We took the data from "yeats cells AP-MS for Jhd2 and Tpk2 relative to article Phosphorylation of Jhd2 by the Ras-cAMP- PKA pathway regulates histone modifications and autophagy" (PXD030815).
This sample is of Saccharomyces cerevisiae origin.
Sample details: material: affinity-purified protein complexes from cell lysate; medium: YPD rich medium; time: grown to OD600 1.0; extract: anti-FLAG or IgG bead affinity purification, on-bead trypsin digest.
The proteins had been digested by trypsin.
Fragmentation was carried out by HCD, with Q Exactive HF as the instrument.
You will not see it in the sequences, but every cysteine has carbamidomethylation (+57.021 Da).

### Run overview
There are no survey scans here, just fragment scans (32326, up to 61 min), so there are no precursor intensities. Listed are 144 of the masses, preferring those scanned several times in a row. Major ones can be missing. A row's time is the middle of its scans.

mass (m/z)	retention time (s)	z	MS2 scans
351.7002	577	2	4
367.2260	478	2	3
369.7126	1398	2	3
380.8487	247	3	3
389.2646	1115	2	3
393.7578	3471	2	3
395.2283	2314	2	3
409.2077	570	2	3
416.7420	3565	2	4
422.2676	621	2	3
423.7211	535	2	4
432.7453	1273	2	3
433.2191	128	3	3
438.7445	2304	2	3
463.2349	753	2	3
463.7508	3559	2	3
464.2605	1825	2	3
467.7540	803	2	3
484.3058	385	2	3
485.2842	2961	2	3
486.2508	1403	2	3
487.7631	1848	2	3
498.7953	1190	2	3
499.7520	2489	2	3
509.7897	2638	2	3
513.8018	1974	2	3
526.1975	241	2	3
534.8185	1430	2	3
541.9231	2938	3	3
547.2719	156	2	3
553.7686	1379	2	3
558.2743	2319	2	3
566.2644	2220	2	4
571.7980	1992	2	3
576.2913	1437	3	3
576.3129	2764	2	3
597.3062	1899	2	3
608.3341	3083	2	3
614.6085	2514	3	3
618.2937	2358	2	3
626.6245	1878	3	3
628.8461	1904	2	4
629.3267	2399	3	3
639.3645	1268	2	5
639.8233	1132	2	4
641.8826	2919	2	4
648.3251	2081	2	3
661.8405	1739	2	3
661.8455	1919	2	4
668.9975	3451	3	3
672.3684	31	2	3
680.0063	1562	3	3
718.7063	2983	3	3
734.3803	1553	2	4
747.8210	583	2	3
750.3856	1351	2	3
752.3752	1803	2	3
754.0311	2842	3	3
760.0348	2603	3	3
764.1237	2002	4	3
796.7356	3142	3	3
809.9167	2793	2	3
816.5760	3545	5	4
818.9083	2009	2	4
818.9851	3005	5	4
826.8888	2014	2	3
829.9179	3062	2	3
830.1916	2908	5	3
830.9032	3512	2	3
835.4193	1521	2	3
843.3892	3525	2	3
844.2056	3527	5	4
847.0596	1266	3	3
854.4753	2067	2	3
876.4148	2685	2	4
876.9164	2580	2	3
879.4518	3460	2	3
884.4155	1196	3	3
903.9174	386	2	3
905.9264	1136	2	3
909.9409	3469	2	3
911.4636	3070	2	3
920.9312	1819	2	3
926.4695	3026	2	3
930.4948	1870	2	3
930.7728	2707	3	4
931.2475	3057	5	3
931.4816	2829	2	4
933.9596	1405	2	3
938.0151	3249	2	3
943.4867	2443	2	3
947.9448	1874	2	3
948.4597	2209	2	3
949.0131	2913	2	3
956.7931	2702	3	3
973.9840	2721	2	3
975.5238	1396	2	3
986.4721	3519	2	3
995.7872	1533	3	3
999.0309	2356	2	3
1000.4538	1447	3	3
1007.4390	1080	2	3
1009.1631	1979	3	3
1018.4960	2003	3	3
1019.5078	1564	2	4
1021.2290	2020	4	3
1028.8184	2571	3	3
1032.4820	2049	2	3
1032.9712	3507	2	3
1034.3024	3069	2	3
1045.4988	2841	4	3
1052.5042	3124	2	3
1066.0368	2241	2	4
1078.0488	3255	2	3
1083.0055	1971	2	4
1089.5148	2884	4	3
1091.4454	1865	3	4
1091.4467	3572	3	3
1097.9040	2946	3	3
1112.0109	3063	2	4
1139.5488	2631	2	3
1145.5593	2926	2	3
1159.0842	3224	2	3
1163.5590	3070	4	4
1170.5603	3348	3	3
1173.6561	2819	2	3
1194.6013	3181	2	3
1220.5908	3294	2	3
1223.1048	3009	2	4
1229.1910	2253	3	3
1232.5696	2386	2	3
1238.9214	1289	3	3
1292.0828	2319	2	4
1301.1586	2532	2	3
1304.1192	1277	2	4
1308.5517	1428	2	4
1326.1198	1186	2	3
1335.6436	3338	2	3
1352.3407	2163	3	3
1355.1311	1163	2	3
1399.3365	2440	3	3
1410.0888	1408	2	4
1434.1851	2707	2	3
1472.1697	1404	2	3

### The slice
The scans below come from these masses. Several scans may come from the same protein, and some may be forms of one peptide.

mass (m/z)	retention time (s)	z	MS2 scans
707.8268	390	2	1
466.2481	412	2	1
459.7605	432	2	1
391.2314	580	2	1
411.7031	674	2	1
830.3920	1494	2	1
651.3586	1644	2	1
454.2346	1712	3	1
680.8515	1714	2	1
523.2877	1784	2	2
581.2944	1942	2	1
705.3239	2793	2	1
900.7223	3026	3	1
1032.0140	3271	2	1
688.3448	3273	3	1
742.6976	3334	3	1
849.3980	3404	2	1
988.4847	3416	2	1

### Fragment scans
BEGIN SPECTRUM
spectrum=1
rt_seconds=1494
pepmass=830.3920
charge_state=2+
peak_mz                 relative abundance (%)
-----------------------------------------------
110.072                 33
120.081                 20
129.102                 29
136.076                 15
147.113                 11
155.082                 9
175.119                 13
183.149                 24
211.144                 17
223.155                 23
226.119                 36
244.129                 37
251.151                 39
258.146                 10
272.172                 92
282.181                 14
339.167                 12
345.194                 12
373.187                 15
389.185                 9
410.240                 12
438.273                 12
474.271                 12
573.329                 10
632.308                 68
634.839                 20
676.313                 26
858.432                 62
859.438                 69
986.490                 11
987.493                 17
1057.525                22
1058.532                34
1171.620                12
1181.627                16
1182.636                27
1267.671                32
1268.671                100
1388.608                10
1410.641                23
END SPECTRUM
Best candidate: none found

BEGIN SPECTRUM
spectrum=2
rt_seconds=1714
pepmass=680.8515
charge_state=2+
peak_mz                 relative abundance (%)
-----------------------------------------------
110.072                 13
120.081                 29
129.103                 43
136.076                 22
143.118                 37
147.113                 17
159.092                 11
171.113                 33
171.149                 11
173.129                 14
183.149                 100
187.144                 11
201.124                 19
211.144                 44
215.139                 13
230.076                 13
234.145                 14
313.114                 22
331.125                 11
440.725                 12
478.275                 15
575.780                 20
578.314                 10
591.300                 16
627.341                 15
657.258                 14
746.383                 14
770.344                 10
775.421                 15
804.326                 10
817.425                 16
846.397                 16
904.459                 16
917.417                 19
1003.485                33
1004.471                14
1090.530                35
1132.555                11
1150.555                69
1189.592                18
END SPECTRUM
Best candidate: PIFGEAHDFLSK
How sure: almost certain
Peak labels:
110.072 → H immonium
120.081 → F immonium
129.103 → y1-H2O+
147.113 → y1+
173.129 → int LS-CO
183.149 → a2+
201.124 → int LS
211.144 → b2+
234.145 → y2+
575.780 → y10++
746.383 → y6+
817.425 → y7+
1003.485 → y9+
1150.555 → y10+

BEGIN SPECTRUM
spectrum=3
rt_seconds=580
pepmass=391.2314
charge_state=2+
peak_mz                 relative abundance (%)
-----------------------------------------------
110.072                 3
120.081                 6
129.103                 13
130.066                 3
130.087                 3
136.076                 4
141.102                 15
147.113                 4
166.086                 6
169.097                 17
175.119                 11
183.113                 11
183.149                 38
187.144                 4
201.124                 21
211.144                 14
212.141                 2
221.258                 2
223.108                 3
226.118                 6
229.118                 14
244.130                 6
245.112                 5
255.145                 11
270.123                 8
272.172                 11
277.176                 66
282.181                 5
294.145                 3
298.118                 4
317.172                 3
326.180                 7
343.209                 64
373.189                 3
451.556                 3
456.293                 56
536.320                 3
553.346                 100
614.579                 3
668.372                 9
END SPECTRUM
Best candidate: IDPIAPR
How sure: almost certain
Peak labels:
141.102 → int AP-CO
169.097 → int AP
175.119 → y1+
183.149 → int PI-CO
201.124 → a2+
211.144 → int PI
229.118 → b2+
255.145 → y2-NH3+
272.172 → y2+
277.176 → y5++
282.181 → int PIA
326.180 → y3-NH3+
343.209 → y3+
456.293 → y4+
536.320 → y5-NH3+
553.346 → y5+
668.372 → y6+

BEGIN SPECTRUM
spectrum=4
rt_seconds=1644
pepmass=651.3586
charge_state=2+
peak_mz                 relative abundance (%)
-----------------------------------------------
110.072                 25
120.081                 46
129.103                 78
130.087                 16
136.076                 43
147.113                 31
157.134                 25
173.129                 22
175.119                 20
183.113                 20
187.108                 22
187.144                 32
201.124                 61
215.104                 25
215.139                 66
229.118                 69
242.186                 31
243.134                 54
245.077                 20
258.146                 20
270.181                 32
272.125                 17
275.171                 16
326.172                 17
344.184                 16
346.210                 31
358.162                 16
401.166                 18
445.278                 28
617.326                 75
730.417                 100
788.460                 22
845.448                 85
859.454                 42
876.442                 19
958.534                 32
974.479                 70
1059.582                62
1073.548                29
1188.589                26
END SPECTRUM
Best candidate: LETLDSQLNLR
How sure: almost certain
Peak labels:
175.119 → y1+
215.139 → a2+
243.134 → b2+
326.172 → b3-H2O+
344.184 → b3+
730.417 → y6+
845.448 → y7+
958.534 → y8+
1059.582 → y9+

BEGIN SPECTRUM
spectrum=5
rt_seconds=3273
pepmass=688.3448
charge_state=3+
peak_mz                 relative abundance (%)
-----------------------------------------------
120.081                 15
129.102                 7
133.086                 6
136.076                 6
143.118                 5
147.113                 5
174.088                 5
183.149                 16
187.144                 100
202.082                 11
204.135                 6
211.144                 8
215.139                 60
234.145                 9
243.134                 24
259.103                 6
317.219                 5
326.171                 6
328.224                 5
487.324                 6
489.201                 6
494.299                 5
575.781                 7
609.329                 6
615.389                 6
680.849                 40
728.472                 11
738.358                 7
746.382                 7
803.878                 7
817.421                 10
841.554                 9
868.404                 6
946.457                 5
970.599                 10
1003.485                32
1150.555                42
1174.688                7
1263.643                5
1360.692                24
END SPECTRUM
Against scan 2, the neutral mass is about 702.32 Da heavier. The peaks in common include scan 2's y1+, y2+, y6+, y7+, y9+, y10+ and y10++.
Best candidate: TLLEMDPIFGEAHDFLSK
How sure: almost certain
Peak labels:
120.081 → F immonium
129.102 → y1-H2O+
147.113 → y1+
183.149 → int PI-CO
187.144 → a2+
211.144 → int PI
215.139 → b2+
234.145 → y2+
243.134 → int LE
326.171 → int DPI
328.224 → b3+
489.201 → int LEMD
494.299 → y4+
575.781 → y10++
609.329 → y5+
680.849 → y12++
738.358 → y13++
746.382 → y6+
803.878 → y14++
817.421 → y7+
868.404 → y15++
946.457 → y8+
1003.485 → y9+
1150.555 → y10+
1263.643 → y11+
1360.692 → y12+

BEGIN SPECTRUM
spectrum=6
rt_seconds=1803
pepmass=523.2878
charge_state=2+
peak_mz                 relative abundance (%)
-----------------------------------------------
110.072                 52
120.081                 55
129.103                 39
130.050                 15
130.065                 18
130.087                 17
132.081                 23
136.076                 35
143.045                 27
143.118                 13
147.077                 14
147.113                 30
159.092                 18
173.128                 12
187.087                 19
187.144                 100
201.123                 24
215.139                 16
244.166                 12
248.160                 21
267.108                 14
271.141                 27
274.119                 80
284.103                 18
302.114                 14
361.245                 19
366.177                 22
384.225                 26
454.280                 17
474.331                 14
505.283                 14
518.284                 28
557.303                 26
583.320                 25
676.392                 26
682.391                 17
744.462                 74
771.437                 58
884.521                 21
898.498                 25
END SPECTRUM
Best candidate: DWGNVIITK
How sure: almost certain
Peak labels:
129.103 → y1-H2O+
130.087 → y1-NH3+
147.113 → y1+
159.092 → W immonium
248.160 → y2+
271.141 → int GNV
274.119 → a2+
284.103 → b2-H2O+
302.114 → b2+
361.245 → y3+
384.225 → int GNVI
474.331 → y4+
744.462 → y7+

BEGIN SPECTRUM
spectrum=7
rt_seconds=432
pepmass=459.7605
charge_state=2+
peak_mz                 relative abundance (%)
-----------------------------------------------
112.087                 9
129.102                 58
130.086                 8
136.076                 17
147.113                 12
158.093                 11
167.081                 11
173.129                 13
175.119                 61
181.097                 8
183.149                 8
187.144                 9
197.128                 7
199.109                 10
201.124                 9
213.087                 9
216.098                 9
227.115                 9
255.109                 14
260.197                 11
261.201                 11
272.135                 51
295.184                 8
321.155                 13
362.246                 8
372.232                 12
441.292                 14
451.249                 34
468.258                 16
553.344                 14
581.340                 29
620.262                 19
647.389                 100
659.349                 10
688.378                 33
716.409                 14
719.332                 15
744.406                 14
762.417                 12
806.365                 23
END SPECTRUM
Best candidate: RDPVIYR
How sure: almost certain
Peak labels:
112.087 → R-NH3 immonium
136.076 → Y immonium
158.093 → y1-NH3+
175.119 → y1+
197.128 → int PV
213.087 → int DP
255.109 → b2-NH3+
272.135 → b2+
321.155 → y2-NH3+
451.249 → precursor-NH3++
468.258 → b4+
553.344 → a5+
581.340 → b5+
647.389 → y5+
716.409 → a6+
744.406 → b6+
762.417 → y6+

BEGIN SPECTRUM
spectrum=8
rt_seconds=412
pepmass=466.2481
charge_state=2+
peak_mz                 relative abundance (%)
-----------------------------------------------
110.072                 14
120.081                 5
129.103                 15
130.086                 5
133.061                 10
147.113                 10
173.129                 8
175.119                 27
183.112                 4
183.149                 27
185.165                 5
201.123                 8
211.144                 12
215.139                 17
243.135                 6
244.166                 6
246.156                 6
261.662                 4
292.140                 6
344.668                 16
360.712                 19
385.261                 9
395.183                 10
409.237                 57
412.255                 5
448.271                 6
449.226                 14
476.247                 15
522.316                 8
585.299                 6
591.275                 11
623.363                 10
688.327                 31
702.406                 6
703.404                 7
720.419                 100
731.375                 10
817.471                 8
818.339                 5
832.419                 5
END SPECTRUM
Best candidate: VTSMTPAPK
How sure: almost certain
Peak labels:
129.103 → y1-H2O+
130.086 → y1-NH3+
147.113 → y1+
173.129 → a2+
183.112 → b2-H2O+
201.123 → b2+
244.166 → y2+
412.255 → y4+
688.327 → b7+
731.375 → y7+
832.419 → y8+

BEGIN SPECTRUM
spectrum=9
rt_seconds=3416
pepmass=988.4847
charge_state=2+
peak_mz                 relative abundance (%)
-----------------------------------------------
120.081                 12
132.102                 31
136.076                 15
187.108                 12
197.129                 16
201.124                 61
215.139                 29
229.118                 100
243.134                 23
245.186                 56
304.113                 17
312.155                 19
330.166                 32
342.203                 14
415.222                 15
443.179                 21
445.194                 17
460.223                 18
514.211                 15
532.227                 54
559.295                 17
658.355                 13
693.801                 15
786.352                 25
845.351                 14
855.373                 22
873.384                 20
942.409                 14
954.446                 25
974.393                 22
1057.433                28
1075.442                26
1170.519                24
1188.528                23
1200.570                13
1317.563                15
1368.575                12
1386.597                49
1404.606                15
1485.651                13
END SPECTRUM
Best candidate: DLTDSPSEETLESVVELL
How sure: almost certain
Peak labels:
132.102 → y1+
187.108 → int SV
197.129 → int LT-H2O
201.124 → a2+
215.139 → int LT
229.118 → b2+
243.134 → int LE
245.186 → y2+
304.113 → int TDS
312.155 → b3-H2O+
330.166 → b3+
342.203 → int VEL
415.222 → int ESVV
443.179 → int PSEE
445.194 → b4+
514.211 → b5-H2O+
532.227 → b5+
845.351 → b8+
974.393 → b9+
1057.433 → b10-H2O+
1075.442 → b10+
1170.519 → b11-H2O+
1188.528 → b11+
1317.563 → b12+
1386.597 → b13-H2O+
1404.606 → b13+
1485.651 → b14-H2O+

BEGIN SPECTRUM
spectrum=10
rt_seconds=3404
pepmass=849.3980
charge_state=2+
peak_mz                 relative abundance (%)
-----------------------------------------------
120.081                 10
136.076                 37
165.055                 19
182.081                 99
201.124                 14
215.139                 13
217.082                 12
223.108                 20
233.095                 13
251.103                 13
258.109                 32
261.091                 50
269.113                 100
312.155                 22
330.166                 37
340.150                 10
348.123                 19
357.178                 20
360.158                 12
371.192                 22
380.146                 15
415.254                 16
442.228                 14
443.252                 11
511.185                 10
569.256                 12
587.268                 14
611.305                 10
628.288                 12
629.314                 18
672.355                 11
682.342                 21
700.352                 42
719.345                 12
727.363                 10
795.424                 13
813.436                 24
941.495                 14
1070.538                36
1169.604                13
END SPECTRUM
Best candidate: LTDIGEAIQEVMESY
How sure: almost certain
Peak labels:
136.076 → Y immonium
182.081 → y1+
215.139 → b2+
217.082 → int TD
233.095 → int ME-CO
251.103 → y2-H2O+
258.109 → int QE
261.091 → int ME
269.113 → y2+
312.155 → b3-H2O+
330.166 → b3+
348.123 → int MES
357.178 → int QEV
360.158 → int EVM
371.192 → int IQE
380.146 → y3-H2O+
415.254 → a4+
442.228 → int EAIQ
443.252 → b4+
511.185 → y4-H2O+
611.305 → b6-H2O+
629.314 → b6+
672.355 → a7+
682.342 → b7-H2O+
700.352 → b7+
795.424 → b8-H2O+
813.436 → b8+
941.495 → b9+
1070.538 → b10+
1169.604 → b11+

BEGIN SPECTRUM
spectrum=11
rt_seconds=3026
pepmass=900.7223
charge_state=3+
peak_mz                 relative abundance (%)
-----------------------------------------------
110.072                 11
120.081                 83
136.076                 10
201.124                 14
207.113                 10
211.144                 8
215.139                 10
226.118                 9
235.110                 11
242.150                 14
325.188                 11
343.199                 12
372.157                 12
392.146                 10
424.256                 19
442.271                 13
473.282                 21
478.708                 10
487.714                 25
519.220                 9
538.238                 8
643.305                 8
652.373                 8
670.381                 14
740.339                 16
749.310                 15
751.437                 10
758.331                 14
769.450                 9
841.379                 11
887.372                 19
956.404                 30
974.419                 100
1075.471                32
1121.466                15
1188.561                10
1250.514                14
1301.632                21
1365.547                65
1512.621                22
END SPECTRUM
Best candidate: DRLEEDESFEDFLTPQTEFHTD
How sure: almost certain
Peak labels:
110.072 → H immonium
120.081 → F immonium
215.139 → int LT
226.118 → int PQ
372.157 → y3+
392.146 → int FED
478.708 → b8-H2O++
487.714 → b8++
519.220 → y4+
538.238 → y9++
643.305 → b5+
740.339 → int PQTEFH
749.310 → y6+
758.331 → b6+
887.372 → b7+
956.404 → b8-H2O+
974.419 → b8+
1075.471 → y9+
1121.466 → b9+
1188.561 → y10+
1250.514 → b10+
1365.547 → b11+
1512.621 → b12+

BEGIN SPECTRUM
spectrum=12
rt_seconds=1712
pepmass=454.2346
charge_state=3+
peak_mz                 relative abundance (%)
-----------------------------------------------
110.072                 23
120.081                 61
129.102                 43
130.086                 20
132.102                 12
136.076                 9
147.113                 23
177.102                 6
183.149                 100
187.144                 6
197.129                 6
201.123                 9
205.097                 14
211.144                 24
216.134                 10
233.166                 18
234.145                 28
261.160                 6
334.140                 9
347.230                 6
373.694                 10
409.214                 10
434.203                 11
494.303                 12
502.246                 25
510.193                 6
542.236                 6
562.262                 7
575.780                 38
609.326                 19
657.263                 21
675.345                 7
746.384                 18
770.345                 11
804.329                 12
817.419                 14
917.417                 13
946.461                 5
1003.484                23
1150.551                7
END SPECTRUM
Same neutral mass as scan 2, in a different charge state and at about the same time. Recurring here: scan 2's b2+, y1+, y2+, y6+, y7+, y9+, y10+ and y10++.
Best candidate: PIFGEAHDFLSK
How sure: almost certain
Peak labels:
110.072 → H immonium
120.081 → F immonium
129.102 → y1-H2O+
130.086 → y1-NH3+
147.113 → y1+
177.102 → int FG-CO
183.149 → a2+
201.123 → int LS
205.097 → int FG
211.144 → b2+
216.134 → y2-H2O+
233.166 → int IF-CO
234.145 → y2+
261.160 → int IF
334.140 → int FGE
347.230 → y3+
373.694 → y6++
409.214 → y7++
434.203 → b8++
494.303 → y4+
502.246 → y9++
575.780 → y10++
609.326 → y5+
746.384 → y6+
817.419 → y7+
946.461 → y8+
1003.484 → y9+
1150.551 → y10+

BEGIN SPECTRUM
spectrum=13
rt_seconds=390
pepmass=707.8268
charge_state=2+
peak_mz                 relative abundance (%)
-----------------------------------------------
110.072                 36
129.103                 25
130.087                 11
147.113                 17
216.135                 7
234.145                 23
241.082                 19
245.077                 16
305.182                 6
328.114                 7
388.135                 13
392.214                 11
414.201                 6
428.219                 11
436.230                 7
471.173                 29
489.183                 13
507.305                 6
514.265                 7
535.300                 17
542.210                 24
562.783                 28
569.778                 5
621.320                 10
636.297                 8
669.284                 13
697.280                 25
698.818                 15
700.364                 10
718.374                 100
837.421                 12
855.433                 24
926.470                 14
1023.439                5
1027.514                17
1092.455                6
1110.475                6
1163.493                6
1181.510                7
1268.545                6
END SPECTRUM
Best candidate: (+42.01)-TDETAHPTQSASK
How sure: almost certain
Peak labels:
110.072 → H immonium
129.103 → y1-H2O+
130.087 → y1-NH3+
147.113 → y1+
216.135 → y2-H2O+
234.145 → y2+
241.082 → b2-H2O+
245.077 → int DE
305.182 → y3+
388.135 → b3+
392.214 → y4+
414.201 → int PTQS
428.219 → y8++
471.173 → b4-H2O+
489.183 → b4+
514.265 → y10++
542.210 → b5-H2O+
569.778 → y11-H2O++
621.320 → y6+
636.297 → y12++
669.284 → a6+
697.280 → b6+
698.818 → precursor-H2O++
700.364 → y7-H2O+
718.374 → y7+
837.421 → y8-H2O+
855.433 → y8+
926.470 → y9+
1023.439 → b9+
1027.514 → y10+
1092.455 → b10-H2O+
1110.475 → b10+
1163.493 → b11-H2O+
1181.510 → b11+
1268.545 → b12+

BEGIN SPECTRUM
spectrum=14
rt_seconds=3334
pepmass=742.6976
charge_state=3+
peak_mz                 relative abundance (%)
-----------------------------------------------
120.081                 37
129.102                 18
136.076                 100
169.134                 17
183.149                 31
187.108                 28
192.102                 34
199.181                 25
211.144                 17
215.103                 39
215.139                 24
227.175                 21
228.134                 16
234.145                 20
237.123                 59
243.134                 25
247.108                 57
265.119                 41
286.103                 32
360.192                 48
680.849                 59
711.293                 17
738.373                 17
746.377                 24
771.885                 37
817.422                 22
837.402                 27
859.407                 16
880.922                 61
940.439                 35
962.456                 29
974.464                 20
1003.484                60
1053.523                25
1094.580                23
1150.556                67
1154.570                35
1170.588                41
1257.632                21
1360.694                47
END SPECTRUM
Compared with scan 5, the neutral mass is about 163.06 Da heavier. Recurring here: scan 5's y2+, y7+, y9+, y10+, y12+ and y12++.
Best candidate: YTLLEMDPIFGEAHDFLSK
How sure: almost certain
Peak labels:
120.081 → F immonium
129.102 → y1-H2O+
136.076 → Y immonium
183.149 → int PI-CO
199.181 → int LL-CO
211.144 → int PI
215.139 → int TL
227.175 → int LL
234.145 → y2+
237.123 → a2+
243.134 → int LE
247.108 → b2-H2O+
265.119 → b2+
360.192 → b3-H2O+
680.849 → y12++
817.422 → y7+
859.407 → y15-H2O++
940.439 → b16++
1003.484 → y9+
1150.556 → y10+
1360.694 → y12+

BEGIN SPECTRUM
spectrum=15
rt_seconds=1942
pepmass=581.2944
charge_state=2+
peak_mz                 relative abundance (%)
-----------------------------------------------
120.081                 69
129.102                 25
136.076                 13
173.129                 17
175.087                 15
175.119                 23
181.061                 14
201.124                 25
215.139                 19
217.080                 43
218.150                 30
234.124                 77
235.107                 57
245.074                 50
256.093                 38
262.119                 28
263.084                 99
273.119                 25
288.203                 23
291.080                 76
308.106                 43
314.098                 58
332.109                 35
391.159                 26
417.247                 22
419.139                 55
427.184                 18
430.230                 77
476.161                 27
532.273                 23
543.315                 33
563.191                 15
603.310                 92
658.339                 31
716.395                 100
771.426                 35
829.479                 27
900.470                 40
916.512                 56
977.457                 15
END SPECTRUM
Best candidate: NFEIDLPDAK
How sure: almost certain
Peak labels:
120.081 → F immonium
129.102 → y1-H2O+
201.124 → y2-NH3+
218.150 → y2+
234.124 → a2+
262.119 → b2+
391.159 → b3+
430.230 → y4+
543.315 → y5+
658.339 → y6+
771.426 → y7+
900.470 → y8+
Probably mixed in: DESLLADELR/2 at m/z 580.79, with y1+ 175.119, y2+ 288.203, b3+ 332.109, y3+ 417.247, y4+ 532.273, y5+ 603.310, y6+ 716.395, y7+ 829.479, y8+ 916.512

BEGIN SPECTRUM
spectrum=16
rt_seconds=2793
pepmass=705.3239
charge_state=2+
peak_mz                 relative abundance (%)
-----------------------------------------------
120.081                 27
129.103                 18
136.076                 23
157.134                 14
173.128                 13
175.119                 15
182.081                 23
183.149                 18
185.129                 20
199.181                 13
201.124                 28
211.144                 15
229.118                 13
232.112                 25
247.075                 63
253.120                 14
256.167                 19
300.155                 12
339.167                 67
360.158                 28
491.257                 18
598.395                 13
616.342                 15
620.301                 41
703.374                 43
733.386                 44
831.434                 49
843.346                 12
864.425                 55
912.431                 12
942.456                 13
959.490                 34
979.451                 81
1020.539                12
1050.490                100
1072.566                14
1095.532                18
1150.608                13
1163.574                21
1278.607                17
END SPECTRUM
Best candidate: MDIADMIENTTR
How sure: almost certain
Peak labels:
157.134 → int IA-CO
175.119 → y1+
185.129 → int IA
201.124 → int DI-CO
229.118 → int DI
247.075 → b2+
300.155 → int DIA
360.158 → b3+
491.257 → y4+
620.301 → y5+
733.386 → y6+
864.425 → y7+
979.451 → y8+
1050.490 → y9+
1163.574 → y10+
1278.607 → y11+

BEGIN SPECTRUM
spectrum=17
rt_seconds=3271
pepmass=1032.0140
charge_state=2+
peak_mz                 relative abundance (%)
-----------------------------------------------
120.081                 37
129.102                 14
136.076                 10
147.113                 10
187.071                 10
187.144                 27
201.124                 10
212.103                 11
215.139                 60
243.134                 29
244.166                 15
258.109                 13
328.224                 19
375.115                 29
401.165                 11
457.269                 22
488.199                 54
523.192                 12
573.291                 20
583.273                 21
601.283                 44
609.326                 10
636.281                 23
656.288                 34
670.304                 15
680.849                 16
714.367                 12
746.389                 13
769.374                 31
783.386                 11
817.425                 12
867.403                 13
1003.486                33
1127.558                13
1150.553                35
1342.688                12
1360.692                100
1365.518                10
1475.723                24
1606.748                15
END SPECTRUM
Same neutral mass as scan 5, at another charge and at about the same time. The peaks in common include scan 5's y1+, y5+, y6+, y7+, y9+, y10+, y12+ and y12++.
Best candidate: TLLEMDPIFGEAHDFLSK
How sure: almost certain
Peak labels:
120.081 → F immonium
129.102 → y1-H2O+
147.113 → y1+
187.071 → int GE
187.144 → a2+
201.124 → int LS
215.139 → b2+
243.134 → int LE
258.109 → int GEA
328.224 → b3+
457.269 → b4+
609.326 → y5+
680.849 → y12++
746.389 → y6+
817.425 → y7+
1003.486 → y9+
1150.553 → y10+
1342.688 → y12-H2O+
1360.692 → y12+
1475.723 → y13+
1606.748 → y14+

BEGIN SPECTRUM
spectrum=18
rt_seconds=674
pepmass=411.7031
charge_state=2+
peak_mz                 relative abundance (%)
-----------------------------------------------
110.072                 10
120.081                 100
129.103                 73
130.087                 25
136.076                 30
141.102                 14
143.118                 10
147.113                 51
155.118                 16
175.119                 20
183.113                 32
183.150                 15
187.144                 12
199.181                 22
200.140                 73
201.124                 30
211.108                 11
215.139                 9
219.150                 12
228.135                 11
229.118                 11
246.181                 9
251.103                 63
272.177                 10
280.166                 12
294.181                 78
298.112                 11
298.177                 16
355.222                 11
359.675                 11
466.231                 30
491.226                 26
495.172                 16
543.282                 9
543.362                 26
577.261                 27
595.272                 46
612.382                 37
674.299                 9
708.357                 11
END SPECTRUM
Best candidate: NLEGDFK
How sure: almost certain
Peak labels:
120.081 → F immonium
129.103 → y1-H2O+
130.087 → y1-NH3+
147.113 → y1+
200.140 → a2+
211.108 → b2-NH3+
228.135 → b2+
294.181 → y2+
466.231 → y4+
577.261 → y5-H2O+
595.272 → y5+
708.357 → y6+

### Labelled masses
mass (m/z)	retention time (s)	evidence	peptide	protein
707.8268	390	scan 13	(+42.01)-TDETAHPTQSASK	TIF4631
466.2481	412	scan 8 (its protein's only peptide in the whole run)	VTSMTPAPK	RPL36A (rests on one peptide)
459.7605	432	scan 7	RDPVIYR	GUS1
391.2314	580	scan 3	IDPIAPR	GUS1
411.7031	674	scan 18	NLEGDFK	GUS1
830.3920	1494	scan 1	not assigned	-
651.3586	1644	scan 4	LETLDSQLNLR	GUS1
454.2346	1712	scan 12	PIFGEAHDFLSK	GUS1
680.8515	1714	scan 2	PIFGEAHDFLSK	GUS1
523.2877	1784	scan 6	DWGNVIITK	GUS1
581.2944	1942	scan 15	NFEIDLPDAK	GUS1
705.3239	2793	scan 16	MDIADMIENTTR	MAP2
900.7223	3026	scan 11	DRLEEDESFEDFLTPQTEFHTD	GUS1
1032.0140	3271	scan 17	TLLEMDPIFGEAHDFLSK	GUS1
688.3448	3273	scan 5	TLLEMDPIFGEAHDFLSK	GUS1
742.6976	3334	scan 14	YTLLEMDPIFGEAHDFLSK	GUS1
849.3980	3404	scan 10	LTDIGEAIQEVMESY	MAP2
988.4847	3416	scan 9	DLTDSPSEETLESVVELL	TIF4631

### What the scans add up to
- Scans 2, 3, 4, 5, 6, 7, 11, 12, 14, 15, 17 and 18: 10 peptides of Glutamate--tRNA ligase, cytoplasmic (GUS1, P46655). These scans cover residues 98-108, 150-168, 189-198, 357-363, 505-511, 577-585, 597-603 and 633-654 of its 708 residues.
- Scans 9 and 13: 2 peptides of Eukaryotic initiation factor 4F subunit p150 (TIF4631, P39935). These scans cover residues 2-14 and 774-791 of its 952 residues.
- Scans 10 and 16: 2 peptides of Methionine aminopeptidase 2 (MAP2, P38174). These scans cover residues 130-141 and 240-254 of its 421 residues.